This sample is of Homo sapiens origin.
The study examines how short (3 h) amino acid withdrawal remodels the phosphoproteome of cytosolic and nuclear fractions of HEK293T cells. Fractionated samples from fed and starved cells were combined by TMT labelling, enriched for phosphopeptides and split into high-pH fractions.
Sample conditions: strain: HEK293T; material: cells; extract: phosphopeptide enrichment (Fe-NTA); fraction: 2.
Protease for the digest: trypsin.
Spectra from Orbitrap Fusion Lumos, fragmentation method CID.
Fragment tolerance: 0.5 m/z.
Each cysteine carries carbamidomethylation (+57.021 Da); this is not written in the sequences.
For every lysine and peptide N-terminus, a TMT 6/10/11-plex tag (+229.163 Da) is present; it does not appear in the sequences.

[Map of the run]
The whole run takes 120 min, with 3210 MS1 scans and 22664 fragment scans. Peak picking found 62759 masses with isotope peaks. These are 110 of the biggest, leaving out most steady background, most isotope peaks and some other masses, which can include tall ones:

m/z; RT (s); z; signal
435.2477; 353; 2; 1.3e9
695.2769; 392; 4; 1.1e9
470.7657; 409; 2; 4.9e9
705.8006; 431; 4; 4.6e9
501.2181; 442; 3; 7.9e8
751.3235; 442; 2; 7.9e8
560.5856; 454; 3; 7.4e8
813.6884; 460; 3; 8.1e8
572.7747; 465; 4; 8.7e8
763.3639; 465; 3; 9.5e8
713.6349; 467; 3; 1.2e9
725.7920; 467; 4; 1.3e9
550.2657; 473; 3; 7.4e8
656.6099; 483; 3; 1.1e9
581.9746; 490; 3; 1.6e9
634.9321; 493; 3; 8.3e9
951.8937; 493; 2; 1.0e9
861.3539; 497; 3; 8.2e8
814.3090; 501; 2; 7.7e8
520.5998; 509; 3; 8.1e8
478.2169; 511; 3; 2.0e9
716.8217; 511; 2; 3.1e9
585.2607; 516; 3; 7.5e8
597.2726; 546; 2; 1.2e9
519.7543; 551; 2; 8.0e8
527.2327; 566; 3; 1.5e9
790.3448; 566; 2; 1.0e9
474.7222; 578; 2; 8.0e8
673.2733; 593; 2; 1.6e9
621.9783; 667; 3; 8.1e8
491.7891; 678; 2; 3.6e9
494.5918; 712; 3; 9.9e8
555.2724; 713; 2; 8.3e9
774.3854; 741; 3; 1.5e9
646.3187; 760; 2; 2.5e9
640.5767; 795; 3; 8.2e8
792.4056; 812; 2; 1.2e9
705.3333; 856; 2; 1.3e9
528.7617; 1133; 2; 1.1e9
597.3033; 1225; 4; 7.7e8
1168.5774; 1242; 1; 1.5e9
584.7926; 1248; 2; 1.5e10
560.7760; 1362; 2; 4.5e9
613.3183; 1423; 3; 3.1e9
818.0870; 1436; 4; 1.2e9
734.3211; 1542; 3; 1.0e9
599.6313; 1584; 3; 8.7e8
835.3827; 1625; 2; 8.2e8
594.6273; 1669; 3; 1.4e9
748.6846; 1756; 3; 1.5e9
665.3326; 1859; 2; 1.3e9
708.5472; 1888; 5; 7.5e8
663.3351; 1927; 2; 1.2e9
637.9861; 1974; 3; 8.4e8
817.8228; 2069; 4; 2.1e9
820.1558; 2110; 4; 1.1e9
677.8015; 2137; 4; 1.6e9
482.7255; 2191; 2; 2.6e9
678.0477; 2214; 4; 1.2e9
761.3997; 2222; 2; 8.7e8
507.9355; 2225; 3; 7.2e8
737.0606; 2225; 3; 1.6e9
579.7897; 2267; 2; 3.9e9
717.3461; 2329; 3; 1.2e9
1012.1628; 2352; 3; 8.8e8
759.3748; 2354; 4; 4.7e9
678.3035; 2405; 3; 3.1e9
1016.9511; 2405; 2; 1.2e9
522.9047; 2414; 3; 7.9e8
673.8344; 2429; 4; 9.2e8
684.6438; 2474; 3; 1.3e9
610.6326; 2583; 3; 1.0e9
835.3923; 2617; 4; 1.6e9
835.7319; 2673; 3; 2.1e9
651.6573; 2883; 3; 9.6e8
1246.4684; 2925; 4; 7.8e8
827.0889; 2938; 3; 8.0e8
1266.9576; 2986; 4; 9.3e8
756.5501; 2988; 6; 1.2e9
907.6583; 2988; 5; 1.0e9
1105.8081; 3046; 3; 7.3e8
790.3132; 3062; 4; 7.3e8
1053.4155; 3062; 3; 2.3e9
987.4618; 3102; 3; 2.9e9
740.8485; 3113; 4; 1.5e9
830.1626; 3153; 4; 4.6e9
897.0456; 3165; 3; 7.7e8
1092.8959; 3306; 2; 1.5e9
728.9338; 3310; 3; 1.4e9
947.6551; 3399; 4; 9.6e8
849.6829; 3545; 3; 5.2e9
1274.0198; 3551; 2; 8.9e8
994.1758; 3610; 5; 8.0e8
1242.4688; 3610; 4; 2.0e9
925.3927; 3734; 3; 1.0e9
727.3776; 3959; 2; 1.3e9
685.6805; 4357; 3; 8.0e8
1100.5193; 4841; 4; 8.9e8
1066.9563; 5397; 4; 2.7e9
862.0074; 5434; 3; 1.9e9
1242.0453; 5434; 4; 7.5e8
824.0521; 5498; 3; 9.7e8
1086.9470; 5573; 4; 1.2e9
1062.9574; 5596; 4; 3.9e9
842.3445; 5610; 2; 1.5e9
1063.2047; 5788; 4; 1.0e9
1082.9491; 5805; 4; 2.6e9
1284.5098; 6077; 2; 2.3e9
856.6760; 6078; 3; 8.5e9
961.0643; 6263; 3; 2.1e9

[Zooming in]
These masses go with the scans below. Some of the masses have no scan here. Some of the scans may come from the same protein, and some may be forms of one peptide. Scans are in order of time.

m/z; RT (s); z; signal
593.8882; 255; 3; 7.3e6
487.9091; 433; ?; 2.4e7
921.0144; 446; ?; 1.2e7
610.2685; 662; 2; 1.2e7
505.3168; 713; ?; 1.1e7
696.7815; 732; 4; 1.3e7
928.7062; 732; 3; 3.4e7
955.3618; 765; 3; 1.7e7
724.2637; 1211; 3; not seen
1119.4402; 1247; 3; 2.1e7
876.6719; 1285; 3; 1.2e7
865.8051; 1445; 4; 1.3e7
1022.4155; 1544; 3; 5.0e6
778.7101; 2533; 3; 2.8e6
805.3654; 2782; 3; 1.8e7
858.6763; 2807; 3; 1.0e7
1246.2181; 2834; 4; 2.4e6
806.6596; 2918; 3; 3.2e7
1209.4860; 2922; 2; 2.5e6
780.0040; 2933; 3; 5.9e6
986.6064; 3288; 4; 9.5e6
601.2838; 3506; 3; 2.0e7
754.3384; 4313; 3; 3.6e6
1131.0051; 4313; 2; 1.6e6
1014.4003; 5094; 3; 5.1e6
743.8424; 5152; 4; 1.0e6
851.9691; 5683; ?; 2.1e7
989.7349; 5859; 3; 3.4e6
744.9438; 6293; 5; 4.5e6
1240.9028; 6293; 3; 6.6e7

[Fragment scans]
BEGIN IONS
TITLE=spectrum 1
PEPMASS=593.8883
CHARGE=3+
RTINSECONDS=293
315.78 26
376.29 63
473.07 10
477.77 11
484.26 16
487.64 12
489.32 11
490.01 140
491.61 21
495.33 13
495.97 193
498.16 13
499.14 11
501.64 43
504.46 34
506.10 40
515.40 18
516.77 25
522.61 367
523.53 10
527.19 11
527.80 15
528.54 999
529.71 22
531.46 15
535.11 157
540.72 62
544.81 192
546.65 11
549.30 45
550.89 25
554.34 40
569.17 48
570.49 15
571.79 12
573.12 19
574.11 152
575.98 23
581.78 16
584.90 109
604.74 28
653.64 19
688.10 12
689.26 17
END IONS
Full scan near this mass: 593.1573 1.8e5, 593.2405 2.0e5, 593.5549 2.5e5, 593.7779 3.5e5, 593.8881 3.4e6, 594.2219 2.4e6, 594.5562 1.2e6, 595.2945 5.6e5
Best candidate: EDS(+79.97)ES(+79.97)DGS(+79.97)QK (75%); or something else (25%)
From: Remodeling and spacing factor 1 (RSF1, Q96T23), if the peptide is right
Assigned peaks: y1 376.29 | y2 504.46 | y4-H3PO4^2 315.78 | y8-H3PO4^2 604.74

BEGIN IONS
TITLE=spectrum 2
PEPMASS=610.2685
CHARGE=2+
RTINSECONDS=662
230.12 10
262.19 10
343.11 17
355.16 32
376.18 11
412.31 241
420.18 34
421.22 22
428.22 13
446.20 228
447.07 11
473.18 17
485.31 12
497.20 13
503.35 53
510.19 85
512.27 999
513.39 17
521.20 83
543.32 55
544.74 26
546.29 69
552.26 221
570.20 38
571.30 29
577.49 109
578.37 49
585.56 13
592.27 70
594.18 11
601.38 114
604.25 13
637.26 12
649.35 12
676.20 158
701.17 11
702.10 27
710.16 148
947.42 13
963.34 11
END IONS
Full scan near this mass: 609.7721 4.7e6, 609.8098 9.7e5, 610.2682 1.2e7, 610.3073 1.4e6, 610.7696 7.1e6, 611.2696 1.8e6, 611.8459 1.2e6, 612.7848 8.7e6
Best candidate: LS(+79.97)PS(+79.97)PSSR (98%)
From: Lamin-B1 (LMNB1, P20700) (or a close relative)
Assigned peaks: y4 446.20 | y6 710.16 | b2 510.19 | b2-H3PO4 412.31 | b4-H3PO4 676.20 | b7-H3PO4 947.42 | parent-H2O^2 601.38 | y4 iso1 447.07

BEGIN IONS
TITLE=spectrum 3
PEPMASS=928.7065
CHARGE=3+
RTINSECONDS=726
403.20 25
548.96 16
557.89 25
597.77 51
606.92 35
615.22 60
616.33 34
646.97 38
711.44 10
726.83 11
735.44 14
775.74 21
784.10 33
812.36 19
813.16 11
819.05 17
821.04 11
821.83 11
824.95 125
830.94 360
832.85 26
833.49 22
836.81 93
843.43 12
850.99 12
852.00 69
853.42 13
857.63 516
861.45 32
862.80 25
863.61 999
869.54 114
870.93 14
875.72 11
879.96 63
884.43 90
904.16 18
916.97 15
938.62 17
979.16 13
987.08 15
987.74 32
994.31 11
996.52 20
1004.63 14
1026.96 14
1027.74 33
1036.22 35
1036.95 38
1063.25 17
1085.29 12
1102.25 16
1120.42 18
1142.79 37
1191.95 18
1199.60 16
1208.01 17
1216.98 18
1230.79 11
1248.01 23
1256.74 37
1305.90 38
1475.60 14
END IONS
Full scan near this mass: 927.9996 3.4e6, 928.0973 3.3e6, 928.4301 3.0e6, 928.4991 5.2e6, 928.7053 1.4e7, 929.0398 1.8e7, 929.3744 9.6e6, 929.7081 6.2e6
Best candidate: RTEARS(+79.97)S(+79.97)DEENGPPSS(+79.97)PDLDR (45%); or RT(+79.97)EARS(+79.97)SDEENGPPSS(+79.97)PDLDR (20%); or RT(+79.97)EARSS(+79.97)DEENGPPSS(+79.97)PDLDR (15%); or RTEARS(+79.97)S(+79.97)DEENGPPS(+79.97)SPDLDR (5%)
Same sequence; the site is what is uncertain.
From: Proline-rich AKT1 substrate 1 (AKT1S1, Q96B36)
Assigned peaks under the best match: y3 403.20 | y5 615.22 | y7 869.54 | b8^2 646.97 | b10^2 775.74 | b11^2 832.85 | b19^2 1248.01 | b8-H3PO4^2 597.77 | b11-H3PO4^2 784.10 | b18-H3PO4^2 1142.79 | b20-H3PO4^2 1256.74

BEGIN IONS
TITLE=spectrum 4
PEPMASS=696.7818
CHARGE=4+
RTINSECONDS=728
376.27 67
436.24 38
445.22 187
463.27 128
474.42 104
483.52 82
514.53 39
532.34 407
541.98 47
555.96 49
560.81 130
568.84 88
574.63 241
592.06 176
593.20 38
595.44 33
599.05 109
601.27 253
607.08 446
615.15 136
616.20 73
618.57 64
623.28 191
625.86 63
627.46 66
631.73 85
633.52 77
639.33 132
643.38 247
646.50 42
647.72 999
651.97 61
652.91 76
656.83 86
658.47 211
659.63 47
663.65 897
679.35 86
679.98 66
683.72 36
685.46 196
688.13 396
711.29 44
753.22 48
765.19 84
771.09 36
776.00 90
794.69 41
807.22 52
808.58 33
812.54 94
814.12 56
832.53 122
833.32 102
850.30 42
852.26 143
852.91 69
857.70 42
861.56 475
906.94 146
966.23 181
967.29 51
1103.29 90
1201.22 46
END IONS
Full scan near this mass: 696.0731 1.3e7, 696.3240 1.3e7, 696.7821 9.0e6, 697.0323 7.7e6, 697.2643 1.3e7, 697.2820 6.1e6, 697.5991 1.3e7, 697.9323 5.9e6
Best candidate: RTEARS(+79.97)S(+79.97)DEENGPPSS(+79.97)PDLDR (55%); or RT(+79.97)EARSS(+79.97)DEENGPPSS(+79.97)PDLDR (15%); or RT(+79.97)EARS(+79.97)SDEENGPPSS(+79.97)PDLDR (15%); or something else (15%)
Same sequence; the site is what is uncertain.
From: Proline-rich AKT1 substrate 1 (AKT1S1, Q96B36)
Assigned peaks under the best match: y5 615.15 | y8 966.23 | y9^2 532.34 | y10^2 560.81 | b9^2 711.29 | b10^2 776.00 | b12^2 861.56 | b13^3 607.08 | b14^3 639.33 | y6-NH3 765.19 | b12-H3PO4^2 812.54 | y9-H3PO4^2 or y8^2 483.52 | y11-H3PO4^2 or b12-H2O^3 568.84 | b12^3 or b13-H3PO4^3 574.63 | y7-NH3 or b12-H2O^2 852.26 | y8 iso1 967.29

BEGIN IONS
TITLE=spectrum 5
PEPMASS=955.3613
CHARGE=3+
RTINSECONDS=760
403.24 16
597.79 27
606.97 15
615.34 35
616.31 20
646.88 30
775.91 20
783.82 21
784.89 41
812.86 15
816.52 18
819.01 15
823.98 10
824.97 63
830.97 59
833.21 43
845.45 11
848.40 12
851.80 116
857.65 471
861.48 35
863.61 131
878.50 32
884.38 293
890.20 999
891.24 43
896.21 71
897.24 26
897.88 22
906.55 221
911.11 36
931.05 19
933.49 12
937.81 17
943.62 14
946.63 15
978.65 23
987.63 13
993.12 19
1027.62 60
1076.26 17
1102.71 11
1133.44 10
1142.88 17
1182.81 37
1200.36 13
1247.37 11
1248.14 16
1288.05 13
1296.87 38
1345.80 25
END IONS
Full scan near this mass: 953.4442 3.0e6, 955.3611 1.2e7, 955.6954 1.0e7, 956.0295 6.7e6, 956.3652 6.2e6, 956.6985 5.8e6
Best candidate: RTEARS(+79.97)S(+79.97)DEENGPPS(+79.97)S(+79.97)PDLDR (45%); or RT(+79.97)EARS(+79.97)SDEENGPPS(+79.97)S(+79.97)PDLDR (20%); or RT(+79.97)EARSS(+79.97)DEENGPPS(+79.97)S(+79.97)PDLDR (20%); or something else (15%)
Same sequence; the site is what is uncertain.
From: Proline-rich AKT1 substrate 1 (AKT1S1, Q96B36)
Assigned peaks under the best match: y5 615.34 | b8^2 646.88 | b10^2 775.91 | b11^2 833.21 | b8-H3PO4^2 597.79 | b11-H3PO4^2 783.82 | b18-H3PO4^2 1182.81 | b20-H3PO4^2 1296.87

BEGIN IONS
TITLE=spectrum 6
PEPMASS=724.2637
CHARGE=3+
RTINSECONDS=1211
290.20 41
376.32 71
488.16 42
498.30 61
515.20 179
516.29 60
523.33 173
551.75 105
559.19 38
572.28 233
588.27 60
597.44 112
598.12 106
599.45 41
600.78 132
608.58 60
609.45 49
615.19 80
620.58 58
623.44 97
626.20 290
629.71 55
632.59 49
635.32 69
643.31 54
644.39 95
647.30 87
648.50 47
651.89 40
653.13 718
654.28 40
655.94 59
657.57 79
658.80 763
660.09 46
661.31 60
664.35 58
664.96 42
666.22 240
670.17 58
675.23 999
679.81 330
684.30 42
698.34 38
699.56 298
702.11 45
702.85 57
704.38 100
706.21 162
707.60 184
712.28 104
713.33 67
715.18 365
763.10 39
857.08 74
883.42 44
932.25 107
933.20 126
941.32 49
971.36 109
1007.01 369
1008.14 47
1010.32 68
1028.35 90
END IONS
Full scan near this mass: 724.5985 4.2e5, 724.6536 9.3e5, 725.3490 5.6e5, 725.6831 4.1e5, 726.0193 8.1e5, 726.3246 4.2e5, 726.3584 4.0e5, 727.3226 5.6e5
Best candidate: SS(+79.97)DEENGPPS(+79.97)S(+79.97)PDLDR (65%); or S(+79.97)SDEENGPPS(+79.97)S(+79.97)PDLDR (30%)
Same sequence; the site is what is uncertain.
From: Proline-rich AKT1 substrate 1 (AKT1S1, Q96B36)
Assigned peaks under the best match: y2 290.20 | y5 615.19 | y9^2 572.28 | y10^2 600.78 | b6 971.36 | b7 1028.35 | b14^2 941.32 | y5-H2O 597.44 | y6-H3PO4 684.30 | y9-H3PO4^2 523.33 | y10-H3PO4^2 551.75 | b7-H2O 1010.32 | y7-NH3 or b14-H2O^2 932.25

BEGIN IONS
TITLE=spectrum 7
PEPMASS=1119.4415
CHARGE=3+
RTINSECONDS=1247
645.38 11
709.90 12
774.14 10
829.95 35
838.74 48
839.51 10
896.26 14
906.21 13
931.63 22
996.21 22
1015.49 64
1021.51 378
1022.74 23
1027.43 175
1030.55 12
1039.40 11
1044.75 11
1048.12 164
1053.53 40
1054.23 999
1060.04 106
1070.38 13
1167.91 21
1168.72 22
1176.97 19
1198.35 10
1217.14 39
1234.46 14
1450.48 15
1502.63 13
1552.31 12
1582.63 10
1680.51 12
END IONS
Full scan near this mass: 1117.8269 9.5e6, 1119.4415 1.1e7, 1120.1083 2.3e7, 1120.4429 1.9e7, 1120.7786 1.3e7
Best candidate: GRS(+79.97)T(+79.97)DEYS(+79.97)EADEEEEEEEGKPSR (60%); or GRS(+79.97)TDEY(+79.97)S(+79.97)EADEEEEEEEGKPSR (5%); or something else (35%)
Same sequence; the site is what is uncertain.
From: Remodeling and spacing factor 1 (RSF1, Q96T23), if the peptide is right
Assigned peaks under the best match: y12^2 838.74 | y15^2 996.21 | b11 1680.51 | y12-H2O^2 829.95 | y18-H2O^2 1217.14 | b11-H3PO4 1582.63

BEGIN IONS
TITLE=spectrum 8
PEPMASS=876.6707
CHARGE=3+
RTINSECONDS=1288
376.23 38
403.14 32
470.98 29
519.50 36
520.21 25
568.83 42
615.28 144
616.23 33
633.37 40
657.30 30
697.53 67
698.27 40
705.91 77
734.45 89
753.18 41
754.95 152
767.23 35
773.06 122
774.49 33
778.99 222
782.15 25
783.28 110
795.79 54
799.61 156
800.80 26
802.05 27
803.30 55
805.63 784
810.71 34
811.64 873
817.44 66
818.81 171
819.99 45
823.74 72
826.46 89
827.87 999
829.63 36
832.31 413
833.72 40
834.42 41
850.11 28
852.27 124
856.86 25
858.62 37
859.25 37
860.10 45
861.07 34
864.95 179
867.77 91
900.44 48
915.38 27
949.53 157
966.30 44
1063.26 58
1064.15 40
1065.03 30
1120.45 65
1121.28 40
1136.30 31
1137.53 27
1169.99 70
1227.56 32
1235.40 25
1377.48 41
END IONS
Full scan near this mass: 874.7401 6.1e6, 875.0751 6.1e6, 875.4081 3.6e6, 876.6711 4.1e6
Best candidate: TEARS(+79.97)S(+79.97)DEENGPPSS(+79.97)PDLDR (35%); or T(+79.97)EARS(+79.97)SDEENGPPSS(+79.97)PDLDR (35%); or T(+79.97)EARSS(+79.97)DEENGPPSS(+79.97)PDLDR (25%)
Same sequence; the site is what is uncertain.
From: Proline-rich AKT1 substrate 1 (AKT1S1, Q96B36)
Assigned peaks under the best match: y3 403.14 | y5 615.28 | y6 782.15 | y8 966.30 | y10 1120.45 | b7 1136.30 | b10^2 754.95 | b12^2 832.31 | b18^2 1169.99 | b19^2 1227.56 | y7-NH3 852.27 | y8-NH3 949.53 | b9-NH3 1377.48 | b10-H3PO4^2 705.91 | b11-H3PO4^2 734.45 | a5 826.46 | b11^2 or b12-H3PO4^2 783.28 | y5 iso1 616.23

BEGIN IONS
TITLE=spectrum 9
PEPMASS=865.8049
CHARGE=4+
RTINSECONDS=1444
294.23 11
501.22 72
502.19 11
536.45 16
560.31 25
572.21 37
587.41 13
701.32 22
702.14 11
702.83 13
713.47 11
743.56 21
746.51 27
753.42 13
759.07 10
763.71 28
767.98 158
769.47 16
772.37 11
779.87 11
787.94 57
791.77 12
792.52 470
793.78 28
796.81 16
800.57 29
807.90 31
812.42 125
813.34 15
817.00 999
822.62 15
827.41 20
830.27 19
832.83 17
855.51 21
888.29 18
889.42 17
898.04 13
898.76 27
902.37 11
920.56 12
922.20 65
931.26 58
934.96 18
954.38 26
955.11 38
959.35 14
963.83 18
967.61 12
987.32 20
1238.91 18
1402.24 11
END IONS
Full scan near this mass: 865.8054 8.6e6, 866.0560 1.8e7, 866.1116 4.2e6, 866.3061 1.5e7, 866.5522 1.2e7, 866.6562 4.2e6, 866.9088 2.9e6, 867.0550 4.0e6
Best candidate: none found

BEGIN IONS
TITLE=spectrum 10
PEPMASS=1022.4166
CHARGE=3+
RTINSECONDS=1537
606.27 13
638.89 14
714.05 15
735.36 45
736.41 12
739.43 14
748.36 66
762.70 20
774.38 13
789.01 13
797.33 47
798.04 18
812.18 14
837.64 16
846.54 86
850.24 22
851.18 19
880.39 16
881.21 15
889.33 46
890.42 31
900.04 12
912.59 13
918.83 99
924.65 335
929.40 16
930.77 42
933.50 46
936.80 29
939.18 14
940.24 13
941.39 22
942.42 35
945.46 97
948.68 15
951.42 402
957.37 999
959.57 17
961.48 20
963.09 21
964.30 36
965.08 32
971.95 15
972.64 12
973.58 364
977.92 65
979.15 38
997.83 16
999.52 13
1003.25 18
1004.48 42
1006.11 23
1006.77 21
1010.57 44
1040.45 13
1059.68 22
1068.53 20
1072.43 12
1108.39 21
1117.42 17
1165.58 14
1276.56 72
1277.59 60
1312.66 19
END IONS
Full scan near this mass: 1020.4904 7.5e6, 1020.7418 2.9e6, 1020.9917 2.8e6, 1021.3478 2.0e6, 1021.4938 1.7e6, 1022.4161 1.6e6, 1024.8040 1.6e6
Best candidate: NSSQQDNS(+79.97)S(+79.97)RES(+79.97)PSLEDEETK (75%); or something else (25%)
From: Remodeling and spacing factor 1 (RSF1, Q96T23), if the peptide is right
Assigned peaks: y4 735.36 | y9 1276.56 | b6 889.33 | b16^2 1108.39 | y6-H2O 961.48 | b16-H3PO4^2 1059.68 | b12-H3PO4^2 or y19-H3PO4^3 846.54 | y4 iso1 736.41 | b6 iso1 890.42 | y9 iso1 1277.59

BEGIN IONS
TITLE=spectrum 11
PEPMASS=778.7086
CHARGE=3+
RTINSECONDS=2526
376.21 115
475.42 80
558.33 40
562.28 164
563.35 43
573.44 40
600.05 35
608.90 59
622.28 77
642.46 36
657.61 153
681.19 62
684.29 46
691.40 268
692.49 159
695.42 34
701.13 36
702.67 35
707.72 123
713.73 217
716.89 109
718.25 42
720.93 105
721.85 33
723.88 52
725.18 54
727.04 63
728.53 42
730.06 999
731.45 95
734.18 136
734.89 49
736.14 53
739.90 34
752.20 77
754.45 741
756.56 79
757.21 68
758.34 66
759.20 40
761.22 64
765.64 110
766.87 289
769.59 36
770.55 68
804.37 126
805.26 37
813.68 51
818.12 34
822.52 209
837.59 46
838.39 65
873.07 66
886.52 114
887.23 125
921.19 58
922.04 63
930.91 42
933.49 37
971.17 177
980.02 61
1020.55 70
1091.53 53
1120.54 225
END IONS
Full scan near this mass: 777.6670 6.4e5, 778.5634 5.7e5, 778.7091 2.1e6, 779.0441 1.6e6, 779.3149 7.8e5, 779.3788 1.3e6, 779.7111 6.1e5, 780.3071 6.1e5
Best candidate: RSS(+79.97)DTSGNEASEIESVK (30%); or RS(+79.97)SDTSGNEASEIESVK (30%); or RSSDTS(+79.97)GNEASEIESVK (20%); or RSSDT(+79.97)SGNEASEIESVK (15%)
Same sequence; the site is what is uncertain.
From: Centromere protein U (CENPU, Q71F23)
Assigned peaks under the best match: y1 376.21 | y2 475.42 | y3 562.28 | y4 691.40 | y5 804.37 | y6 933.49 | y7 1020.55 | y8 1091.53 | y12^2 739.90 | b10^2 657.61 | b12^2 765.64 | b13^2 822.52 | b14^2 887.23 | b16^2 980.02 | b9-H3PO4^2 573.44 | b10-H3PO4^2 608.90 | b12-H3PO4^2 716.89 | b16-H3PO4^2 930.91 | y3 iso1 563.35 | y4 iso1 692.49 | y5 iso1 805.26

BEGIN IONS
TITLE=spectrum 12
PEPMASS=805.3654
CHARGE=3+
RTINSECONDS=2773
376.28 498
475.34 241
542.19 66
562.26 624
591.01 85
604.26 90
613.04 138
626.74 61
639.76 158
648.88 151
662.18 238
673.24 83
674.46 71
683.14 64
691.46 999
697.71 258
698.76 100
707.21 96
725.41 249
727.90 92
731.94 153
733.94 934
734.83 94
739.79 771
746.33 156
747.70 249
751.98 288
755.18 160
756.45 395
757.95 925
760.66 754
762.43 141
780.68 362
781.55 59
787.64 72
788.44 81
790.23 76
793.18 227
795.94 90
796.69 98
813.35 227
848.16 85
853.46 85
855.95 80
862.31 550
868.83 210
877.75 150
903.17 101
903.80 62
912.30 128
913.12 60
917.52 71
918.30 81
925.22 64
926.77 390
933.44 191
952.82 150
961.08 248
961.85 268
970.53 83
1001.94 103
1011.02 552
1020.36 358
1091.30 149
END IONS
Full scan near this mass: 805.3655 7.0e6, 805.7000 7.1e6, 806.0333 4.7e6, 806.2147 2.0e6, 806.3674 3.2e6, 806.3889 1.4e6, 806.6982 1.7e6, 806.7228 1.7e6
Best candidate: RS(+79.97)SDTS(+79.97)GNEASEIESVK (30%); or RSS(+79.97)DTS(+79.97)GNEASEIESVK (25%); or RSSDT(+79.97)S(+79.97)GNEASEIESVK (10%); or RS(+79.97)S(+79.97)DTSGNEASEIESVK (10%); or something else (25%)
Same sequence; the site is what is uncertain.
From: Centromere protein U (CENPU, Q71F23), if the peptide is right
Assigned peaks under the best match: y1 376.28 | y2 475.34 | y3 562.26 | y4 691.46 | y6 933.44 | b4 755.18 | b9^2 662.18 | b10^2 697.71 | b13^2 862.31 | b14^2 926.77 | b15^2 970.53 | b3-H3PO4 542.19 | b6-H3PO4 925.22 | b10-H3PO4^2 648.88 | b13-H3PO4^2 813.35 | b13-H2O^2 853.46 | b14-H3PO4^2 877.75 | b16-H2O^2 1011.02 | y7 or b16^2 1020.36

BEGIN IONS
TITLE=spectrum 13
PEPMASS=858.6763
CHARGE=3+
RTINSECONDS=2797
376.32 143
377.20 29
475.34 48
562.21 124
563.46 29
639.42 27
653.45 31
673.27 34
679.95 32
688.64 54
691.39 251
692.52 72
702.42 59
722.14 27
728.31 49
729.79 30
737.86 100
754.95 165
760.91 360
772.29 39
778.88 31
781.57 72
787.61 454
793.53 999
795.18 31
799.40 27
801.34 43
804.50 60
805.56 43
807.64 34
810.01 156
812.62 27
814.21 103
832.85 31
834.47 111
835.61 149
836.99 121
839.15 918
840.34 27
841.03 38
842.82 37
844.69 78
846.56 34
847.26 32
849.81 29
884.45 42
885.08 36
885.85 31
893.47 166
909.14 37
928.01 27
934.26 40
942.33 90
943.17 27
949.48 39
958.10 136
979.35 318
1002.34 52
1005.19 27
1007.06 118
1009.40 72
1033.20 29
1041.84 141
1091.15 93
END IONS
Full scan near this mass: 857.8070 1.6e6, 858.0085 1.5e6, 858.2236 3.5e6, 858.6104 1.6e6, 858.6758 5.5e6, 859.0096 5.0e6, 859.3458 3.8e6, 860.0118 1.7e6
Best candidate: RS(+79.97)S(+79.97)DTS(+79.97)GNEAS(+79.97)EIESVK (40%); or RS(+79.97)S(+79.97)DT(+79.97)SGNEAS(+79.97)EIESVK (20%); or RSS(+79.97)DT(+79.97)S(+79.97)GNEAS(+79.97)EIESVK (20%); or RS(+79.97)SDT(+79.97)S(+79.97)GNEAS(+79.97)EIESVK (15%)
Same sequence; the site is what is uncertain.
From: Centromere protein U (CENPU, Q71F23)
Assigned peaks under the best match: y1 376.32 | y2 475.34 | y3 562.21 | y4 691.39 | y5 804.50 | y14^2 928.01 | b10^2 737.86 | b13^2 942.33 | b14^2 1007.06 | b9-H3PO4^2 653.45 | b11-H3PO4^2 772.29 | b12-H3PO4^2 836.99 | b13-H3PO4^2 893.47 | b14-H3PO4^2 958.10 | b16-H2O^2 1091.15 | b15-NH3^2 or b15-H2O^2 1041.84 | y1 iso1 377.20 | y4 iso1 692.52

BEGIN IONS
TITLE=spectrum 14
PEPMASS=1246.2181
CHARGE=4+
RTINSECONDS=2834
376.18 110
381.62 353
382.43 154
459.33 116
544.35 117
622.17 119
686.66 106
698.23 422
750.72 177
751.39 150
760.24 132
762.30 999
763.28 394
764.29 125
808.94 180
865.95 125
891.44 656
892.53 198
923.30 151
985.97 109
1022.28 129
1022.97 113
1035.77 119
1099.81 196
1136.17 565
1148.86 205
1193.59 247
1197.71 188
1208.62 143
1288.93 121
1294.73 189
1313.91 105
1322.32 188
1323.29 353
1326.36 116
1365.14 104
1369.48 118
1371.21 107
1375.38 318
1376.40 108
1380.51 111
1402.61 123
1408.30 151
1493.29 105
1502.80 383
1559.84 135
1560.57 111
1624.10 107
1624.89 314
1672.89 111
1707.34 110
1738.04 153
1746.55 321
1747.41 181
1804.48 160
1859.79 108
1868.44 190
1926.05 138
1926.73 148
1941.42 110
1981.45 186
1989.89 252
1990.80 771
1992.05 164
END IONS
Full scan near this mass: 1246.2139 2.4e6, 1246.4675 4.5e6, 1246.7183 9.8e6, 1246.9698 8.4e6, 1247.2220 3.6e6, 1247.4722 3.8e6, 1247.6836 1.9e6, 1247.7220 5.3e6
Best candidate: not identified

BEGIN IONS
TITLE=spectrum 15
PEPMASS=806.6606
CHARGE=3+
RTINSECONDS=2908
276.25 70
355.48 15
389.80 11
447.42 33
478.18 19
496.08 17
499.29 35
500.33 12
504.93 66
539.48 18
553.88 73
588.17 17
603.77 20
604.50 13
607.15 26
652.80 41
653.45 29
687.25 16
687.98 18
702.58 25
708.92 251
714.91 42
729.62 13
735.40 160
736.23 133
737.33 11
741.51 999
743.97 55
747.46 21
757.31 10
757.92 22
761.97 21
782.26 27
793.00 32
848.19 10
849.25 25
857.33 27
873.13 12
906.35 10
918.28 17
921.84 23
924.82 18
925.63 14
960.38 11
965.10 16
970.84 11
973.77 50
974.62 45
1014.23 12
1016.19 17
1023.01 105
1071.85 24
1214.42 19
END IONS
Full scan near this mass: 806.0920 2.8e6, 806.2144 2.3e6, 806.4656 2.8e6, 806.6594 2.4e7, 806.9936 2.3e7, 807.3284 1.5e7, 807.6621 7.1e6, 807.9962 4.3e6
Best candidate: LRPIS(+79.97)DDS(+79.97)ES(+79.97)IEESDTR (95%)
From: Centromere protein U (CENPU, Q71F23)
Assigned peaks: y2 276.25 | y5 607.15 | y7 849.25 | b2 499.29 | b7^2 553.88 | b15^2 1071.85 | y10-H3PO4 1214.42 | b6-H3PO4^2 447.42 | b7-H3PO4^2 504.93 | b9-H3PO4^2 652.80 | b11-H3PO4^2 793.00 | b12-H3PO4^2 857.33 | b13-H3PO4^2 921.84 | b15-H3PO4^2 1023.01 | b2 iso1 500.33

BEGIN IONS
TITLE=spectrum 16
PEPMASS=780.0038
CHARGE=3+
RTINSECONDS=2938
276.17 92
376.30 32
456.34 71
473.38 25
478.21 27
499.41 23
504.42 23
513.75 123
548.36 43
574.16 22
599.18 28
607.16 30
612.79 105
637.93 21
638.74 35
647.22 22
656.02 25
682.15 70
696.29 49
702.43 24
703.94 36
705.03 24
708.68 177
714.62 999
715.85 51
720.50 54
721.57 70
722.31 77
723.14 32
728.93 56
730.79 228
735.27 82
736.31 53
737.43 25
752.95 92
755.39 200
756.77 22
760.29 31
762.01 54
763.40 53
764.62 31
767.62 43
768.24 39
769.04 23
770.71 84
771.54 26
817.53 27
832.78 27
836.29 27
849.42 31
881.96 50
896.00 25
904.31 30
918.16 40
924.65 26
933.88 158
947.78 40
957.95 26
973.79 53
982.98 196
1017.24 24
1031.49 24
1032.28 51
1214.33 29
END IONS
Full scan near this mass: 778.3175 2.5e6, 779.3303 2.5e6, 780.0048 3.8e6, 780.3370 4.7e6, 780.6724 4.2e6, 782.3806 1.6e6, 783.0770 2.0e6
Relative to scan 15, the neutral mass is about 79.97 Da lighter. The peaks in common include scan 15's b2, y2, y5 and y7. Moved by the same mass, divided by the ion's charge: scan 15's b7^2 to 513.75.
Best candidate: LRPISDDS(+79.97)ES(+79.97)IEESDTR (98%)
From: Centromere protein U (CENPU, Q71F23)
Assigned peaks: y2 276.17 | y4 478.21 | y5 607.16 | y7 849.42 | y11^2 714.62 | b2 499.41 | b7^2 513.75 | b8-H3PO4^2 548.36 | b9-H3PO4^2 612.79 | b10-H3PO4^2 696.29 | b11-H3PO4^2 752.95 | b12-H3PO4^2 817.53 | b13-H3PO4^2 881.96 | b15-H3PO4^2 982.98

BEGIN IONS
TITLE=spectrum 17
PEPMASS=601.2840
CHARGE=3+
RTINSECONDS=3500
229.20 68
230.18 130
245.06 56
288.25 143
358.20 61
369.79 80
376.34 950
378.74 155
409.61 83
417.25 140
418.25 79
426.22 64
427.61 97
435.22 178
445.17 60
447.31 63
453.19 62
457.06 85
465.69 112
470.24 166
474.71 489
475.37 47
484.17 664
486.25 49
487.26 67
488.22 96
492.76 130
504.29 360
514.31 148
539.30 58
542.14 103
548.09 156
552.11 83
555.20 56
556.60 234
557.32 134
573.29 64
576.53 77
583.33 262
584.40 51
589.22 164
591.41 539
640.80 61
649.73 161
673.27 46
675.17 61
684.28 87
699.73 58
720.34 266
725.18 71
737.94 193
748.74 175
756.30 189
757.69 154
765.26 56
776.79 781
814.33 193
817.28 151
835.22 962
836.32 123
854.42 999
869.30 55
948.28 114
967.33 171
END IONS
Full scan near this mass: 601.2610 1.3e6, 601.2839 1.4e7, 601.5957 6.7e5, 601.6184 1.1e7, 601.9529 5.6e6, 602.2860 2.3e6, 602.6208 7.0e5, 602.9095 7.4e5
Best candidate: AS(+79.97)SLGEIDESSELR (60%); or ASS(+79.97)LGEIDESSELR (40%)
Same sequence; the site is what is uncertain.
From: Serine/threonine-protein kinase N2 (PKN2, Q16513)
Assigned peaks under the best match: y2 288.25 | y3 417.25 | y4 504.29 | y5 591.41 | y6 720.34 | y7 835.22 | y8 948.28 | y8^2 474.71 | y9^2 539.30 | b3 555.20 | b5 725.18 | b6 854.42 | b7 967.33 | b7^2 484.17 | b8^2 542.14 | b10^2 649.73 | b12^2 757.69 | b13^2 814.33 | y4-H2O 486.25 | y4-NH3 487.26 | y5-H2O 573.29 | b6-H3PO4 756.30 | b7-H3PO4^2 435.22 | b8-H3PO4^2 492.76 | b9-H3PO4^2 557.32 | b10-H2O^2 640.80 | b11-H2O^2 684.28

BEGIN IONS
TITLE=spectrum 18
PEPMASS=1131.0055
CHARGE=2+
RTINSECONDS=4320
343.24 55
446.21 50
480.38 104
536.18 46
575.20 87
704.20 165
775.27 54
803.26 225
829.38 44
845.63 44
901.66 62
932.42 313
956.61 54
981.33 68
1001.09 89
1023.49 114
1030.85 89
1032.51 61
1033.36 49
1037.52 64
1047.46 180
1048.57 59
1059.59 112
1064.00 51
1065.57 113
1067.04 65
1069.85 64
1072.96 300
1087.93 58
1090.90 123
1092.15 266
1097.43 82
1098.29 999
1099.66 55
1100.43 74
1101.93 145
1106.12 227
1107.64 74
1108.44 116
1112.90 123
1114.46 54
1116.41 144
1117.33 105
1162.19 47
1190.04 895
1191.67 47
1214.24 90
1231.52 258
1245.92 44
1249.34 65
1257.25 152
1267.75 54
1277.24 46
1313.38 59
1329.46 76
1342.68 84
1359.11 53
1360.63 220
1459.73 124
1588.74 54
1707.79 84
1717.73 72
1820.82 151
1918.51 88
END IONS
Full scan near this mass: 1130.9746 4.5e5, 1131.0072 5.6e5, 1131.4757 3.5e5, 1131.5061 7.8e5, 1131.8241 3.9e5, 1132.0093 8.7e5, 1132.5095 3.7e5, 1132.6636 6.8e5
Best candidate: SEEEVES(+79.97)DDEYLALPAR (99%)
From: Centrosomal protein of 68 kDa (CEP68, Q76N32)
Assigned peaks: y3 343.24 | y8 932.42 | y9 1047.46 | b2 446.21 | b3 575.20 | b4 704.20 | b5 803.26 | b8 1214.24 | y11-H3PO4 1231.52 | y13-H3PO4 1459.73 | y14-H3PO4 1588.74 | y15-H3PO4 1717.73 | b8-H3PO4 1116.41 | b14-H3PO4 1820.82 | a5 775.27 | y12-H3PO4 or b10-H3PO4 1360.63 | y9 iso1 1048.57 | b8-H3PO4 iso1 1117.33

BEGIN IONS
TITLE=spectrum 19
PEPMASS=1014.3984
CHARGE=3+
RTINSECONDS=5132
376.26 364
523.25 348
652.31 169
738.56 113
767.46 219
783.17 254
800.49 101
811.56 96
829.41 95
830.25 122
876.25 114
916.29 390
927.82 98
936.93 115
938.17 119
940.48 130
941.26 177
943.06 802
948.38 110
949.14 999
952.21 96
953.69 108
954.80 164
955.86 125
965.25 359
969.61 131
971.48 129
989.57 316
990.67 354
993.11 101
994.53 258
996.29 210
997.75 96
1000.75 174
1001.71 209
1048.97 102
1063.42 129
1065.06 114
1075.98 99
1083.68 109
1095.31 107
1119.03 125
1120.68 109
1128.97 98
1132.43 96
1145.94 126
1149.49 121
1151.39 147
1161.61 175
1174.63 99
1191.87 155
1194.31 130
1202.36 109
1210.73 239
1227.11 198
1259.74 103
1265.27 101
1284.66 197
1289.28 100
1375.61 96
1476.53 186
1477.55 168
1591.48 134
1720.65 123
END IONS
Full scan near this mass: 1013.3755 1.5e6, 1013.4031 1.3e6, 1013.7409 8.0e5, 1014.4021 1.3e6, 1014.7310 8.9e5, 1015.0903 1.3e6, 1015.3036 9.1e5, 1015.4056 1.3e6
Best candidate: LNDLDS(+79.97)DS(+79.97)NLDEEES(+79.97)EDEFK (95%)
From: Remodeling and spacing factor 1 (RSF1, Q96T23)
Assigned peaks: y1 376.26 | y2 523.25 | y3 652.31 | y4 767.46 | y6 1063.42 | y10^2 783.17 | b5 800.49 | b10 1476.53 | b11 1591.48 | b12 1720.65 | b14^2 989.57 | b18^2 1259.74 | y13-H2O^2 971.48 | b8-H3PO4 1151.39 | b13-H3PO4^2 876.25 | b13-H2O^2 916.29 | b16-H2O^2 1128.97 | b19-H3PO4^2 1284.66 | b10 iso1 1477.55

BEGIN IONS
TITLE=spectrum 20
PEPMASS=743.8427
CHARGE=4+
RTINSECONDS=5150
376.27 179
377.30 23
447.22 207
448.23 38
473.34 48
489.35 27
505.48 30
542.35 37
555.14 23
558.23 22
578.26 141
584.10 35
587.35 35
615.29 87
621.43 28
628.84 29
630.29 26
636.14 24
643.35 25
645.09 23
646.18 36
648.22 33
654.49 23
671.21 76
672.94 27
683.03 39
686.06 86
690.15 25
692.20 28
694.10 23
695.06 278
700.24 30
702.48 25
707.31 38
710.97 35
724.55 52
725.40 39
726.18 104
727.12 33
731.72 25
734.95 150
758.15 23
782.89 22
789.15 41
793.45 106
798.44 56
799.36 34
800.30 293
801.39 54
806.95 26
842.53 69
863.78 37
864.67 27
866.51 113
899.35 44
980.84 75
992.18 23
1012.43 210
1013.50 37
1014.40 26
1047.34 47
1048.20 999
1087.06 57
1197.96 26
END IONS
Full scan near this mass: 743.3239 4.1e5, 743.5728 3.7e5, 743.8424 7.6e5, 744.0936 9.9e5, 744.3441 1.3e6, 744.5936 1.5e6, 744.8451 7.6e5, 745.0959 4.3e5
Best candidate: AQIEEPDPPEMETSLDS(+79.97)SEMAK (40%); or AQIEEPDPPEMETSLDSS(+79.97)EMAK (20%); or AQIEEPDPPEMETS(+79.97)LDSSEMAK (20%); or AQIEEPDPPEMET(+79.97)SLDSSEMAK (10%)
Same sequence; the site is what is uncertain.
From: Remodeling and spacing factor 1 (RSF1, Q96T23)
Assigned peaks under the best match: y1 376.27 | y2 447.22 | y3 578.26 | y4 707.31 | y15^2 980.84 | y17^2 1087.06 | b3 542.35 | b5 800.30 | b7 1012.43 | b19^2 1197.96 | y1 iso1 377.30 | y2 iso1 448.23 | b5 iso1 801.39 | b7 iso1 1013.50

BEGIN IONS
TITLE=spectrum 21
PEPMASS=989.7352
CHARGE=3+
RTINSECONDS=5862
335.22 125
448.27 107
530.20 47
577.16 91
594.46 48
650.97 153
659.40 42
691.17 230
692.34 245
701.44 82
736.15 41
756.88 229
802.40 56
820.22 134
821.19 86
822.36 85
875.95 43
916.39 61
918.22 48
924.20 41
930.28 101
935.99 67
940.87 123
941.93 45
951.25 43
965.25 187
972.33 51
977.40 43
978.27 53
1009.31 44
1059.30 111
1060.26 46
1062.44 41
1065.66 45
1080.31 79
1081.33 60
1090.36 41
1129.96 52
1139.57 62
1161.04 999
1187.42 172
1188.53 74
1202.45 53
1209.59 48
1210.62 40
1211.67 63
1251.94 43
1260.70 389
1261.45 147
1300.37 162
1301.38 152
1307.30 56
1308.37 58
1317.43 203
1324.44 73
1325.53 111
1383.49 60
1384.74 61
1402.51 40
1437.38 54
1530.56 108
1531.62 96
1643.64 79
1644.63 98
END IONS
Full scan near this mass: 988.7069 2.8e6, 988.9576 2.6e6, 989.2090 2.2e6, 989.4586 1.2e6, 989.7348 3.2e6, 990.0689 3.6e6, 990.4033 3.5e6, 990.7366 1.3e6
Best candidate: SSS(+79.97)DDEEQLTELDEEMENEICR (40%); or SS(+79.97)SDDEEQLTELDEEMENEICR (40%); or S(+79.97)SSDDEEQLTELDEEMENEICR (15%)
Same sequence; the site is what is uncertain.
From: Protein SAAL1 (SAAL1, Q96ER3)
Assigned peaks under the best match: y2 335.22 | y3 448.27 | y4 577.16 | y5 691.17 | y6 820.22 | y7 951.25 | y8 1080.31 | y9 1209.59 | y10 1324.44 | y11 1437.38 | b6 930.28 | b7 1059.30 | b8 1187.42 | b9 1300.37 | b9^2 650.97 | b10^2 701.44 | b11 1530.56 | b12 1643.64 | b19^2 1260.70 | y6-H2O 802.40 | y8-H2O 1062.44 | b9-H3PO4 1202.45 | b10-H2O 1383.49 | b11-H2O^2 756.88 | b17-H2O^2 1129.96 | b19-H3PO4^2 1211.67 | y6 iso1 821.19 | b7 iso1 1060.26 | y8 iso1 1081.33 | b8 iso1 1188.53 | y9 iso1 1210.62 | b9 iso1 1301.38 | b11 iso1 1531.62 | b12 iso1 1644.63

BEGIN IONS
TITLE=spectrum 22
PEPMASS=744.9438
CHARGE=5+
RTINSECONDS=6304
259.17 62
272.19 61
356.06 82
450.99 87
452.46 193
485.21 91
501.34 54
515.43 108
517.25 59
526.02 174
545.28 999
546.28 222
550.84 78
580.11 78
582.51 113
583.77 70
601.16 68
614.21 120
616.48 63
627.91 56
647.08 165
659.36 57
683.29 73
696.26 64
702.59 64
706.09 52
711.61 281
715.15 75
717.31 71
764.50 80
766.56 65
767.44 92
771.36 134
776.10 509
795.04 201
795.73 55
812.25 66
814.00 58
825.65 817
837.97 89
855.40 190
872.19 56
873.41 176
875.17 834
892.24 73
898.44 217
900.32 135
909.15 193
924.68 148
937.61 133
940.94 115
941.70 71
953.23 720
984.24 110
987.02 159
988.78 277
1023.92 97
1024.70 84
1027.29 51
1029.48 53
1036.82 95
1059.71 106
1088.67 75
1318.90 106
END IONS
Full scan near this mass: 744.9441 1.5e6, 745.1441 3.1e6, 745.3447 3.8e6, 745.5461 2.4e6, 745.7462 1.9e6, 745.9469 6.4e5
Best candidate: TTIPEEEEEEEEAAGVVVEEELFHQQGT(+79.97)PR (99%)
From: Lamin-B1 (LMNB1, P20700)
Assigned peaks: y2 272.19 | y7^2 452.46 | y9^2 582.51 | y10^2 647.08 | y12^2 776.10 | y13^2 825.65 | y15^2 924.68 | y16^2 953.23 | y17^2 988.78 | y17^3 659.36 | y18^2 1023.92 | y19^2 1088.67 | y21^3 812.25 | y25^3 984.24 | y27^3 1059.71 | b3 545.28 | b5 771.36 | b6 900.32 | b7 1029.48 | b7^2 515.43 | b12^2 837.97 | b13^2 873.41 | b15^2 937.61 | b16^2 987.02 | b17^2 1036.82 | a3 517.25 | y14^2 or y15-H3PO4^2 875.17 | b3 iso1 546.28

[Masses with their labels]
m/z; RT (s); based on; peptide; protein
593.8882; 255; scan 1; EDS(+79.97)ES(+79.97)DGS(+79.97)QK (uncertain); RSF1, if the peptide is right
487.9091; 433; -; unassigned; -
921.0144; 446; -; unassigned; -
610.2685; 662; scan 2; LS(+79.97)PS(+79.97)PSSR; LMNB1 (or a close relative)
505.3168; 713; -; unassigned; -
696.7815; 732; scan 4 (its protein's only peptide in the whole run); RTEARS(+79.97)S(+79.97)DEENGPPSS(+79.97)PDLDR (site uncertain); AKT1S1 (rests on one peptide)
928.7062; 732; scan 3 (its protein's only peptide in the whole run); RTEARS(+79.97)S(+79.97)DEENGPPSS(+79.97)PDLDR (site uncertain); AKT1S1 (rests on one peptide)
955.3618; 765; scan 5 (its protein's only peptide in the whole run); RTEARS(+79.97)S(+79.97)DEENGPPS(+79.97)S(+79.97)PDLDR (site uncertain); AKT1S1 (rests on one peptide)
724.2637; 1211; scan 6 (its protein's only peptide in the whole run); SS(+79.97)DEENGPPS(+79.97)S(+79.97)PDLDR (site uncertain); AKT1S1 (rests on one peptide)
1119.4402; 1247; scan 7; GRS(+79.97)T(+79.97)DEYS(+79.97)EADEEEEEEEGKPSR (uncertain); RSF1, if the peptide is right
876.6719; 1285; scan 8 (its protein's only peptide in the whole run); TEARS(+79.97)S(+79.97)DEENGPPSS(+79.97)PDLDR (site uncertain); AKT1S1 (rests on one peptide)
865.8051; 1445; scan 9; unassigned; -
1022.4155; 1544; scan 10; NSSQQDNS(+79.97)S(+79.97)RES(+79.97)PSLEDEETK (uncertain); RSF1, if the peptide is right
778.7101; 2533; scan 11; RSS(+79.97)DTSGNEASEIESVK (site uncertain); CENPU
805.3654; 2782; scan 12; RS(+79.97)SDTS(+79.97)GNEASEIESVK (only a guess); CENPU, if the peptide is right
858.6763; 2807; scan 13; RS(+79.97)S(+79.97)DTS(+79.97)GNEAS(+79.97)EIESVK (site uncertain); CENPU
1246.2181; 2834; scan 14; unassigned; -
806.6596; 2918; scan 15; LRPIS(+79.97)DDS(+79.97)ES(+79.97)IEESDTR; CENPU
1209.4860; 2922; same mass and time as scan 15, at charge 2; LRPIS(+79.97)DDS(+79.97)ES(+79.97)IEESDTR; CENPU
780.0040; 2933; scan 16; LRPISDDS(+79.97)ES(+79.97)IEESDTR; CENPU
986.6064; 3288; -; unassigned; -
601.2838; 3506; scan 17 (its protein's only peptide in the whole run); AS(+79.97)SLGEIDESSELR (site uncertain); PKN2 (rests on one peptide)
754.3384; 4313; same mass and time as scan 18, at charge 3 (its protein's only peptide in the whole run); SEEEVES(+79.97)DDEYLALPAR; CEP68 (rests on one peptide)
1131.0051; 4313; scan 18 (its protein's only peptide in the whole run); SEEEVES(+79.97)DDEYLALPAR; CEP68 (rests on one peptide)
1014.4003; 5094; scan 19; LNDLDS(+79.97)DS(+79.97)NLDEEES(+79.97)EDEFK; RSF1
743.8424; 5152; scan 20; AQIEEPDPPEMETSLDS(+79.97)SEMAK (site uncertain); RSF1
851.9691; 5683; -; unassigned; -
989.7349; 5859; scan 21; SSS(+79.97)DDEEQLTELDEEMENEICR (site uncertain); SAAL1
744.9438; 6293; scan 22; TTIPEEEEEEEEAAGVVVEEELFHQQGT(+79.97)PR; LMNB1
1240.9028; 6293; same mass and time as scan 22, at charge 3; TTIPEEEEEEEEAAGVVVEEELFHQQGT(+79.97)PR; LMNB1

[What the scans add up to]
- Scans 2 and 22: 2 peptides of Lamin-B1 (LMNB1, P20700). These scans cover residues 390-397 and 548-577 of its 586 residues. 1 of the peptides could also come from a close relative.
- Scans 3, 4, 5, 6 and 8: 3 peptides of Proline-rich AKT1 substrate 1 (AKT1S1, Q96B36). These scans cover residues 197-217 of its 256 residues.
- Scans 11, 13, 15 and 16: 2 peptides of Centromere protein U (CENPU, Q71F23). These scans cover residues 106-122 and 132-148 of its 418 residues. Scan 12 may belong here too.
- Scans 19 and 20: 2 peptides of Remodeling and spacing factor 1 (RSF1, Q96T23). These scans cover residues 527-548 and 1091-1110 of its 1441 residues. Scans 1, 7 and 10 may belong here too.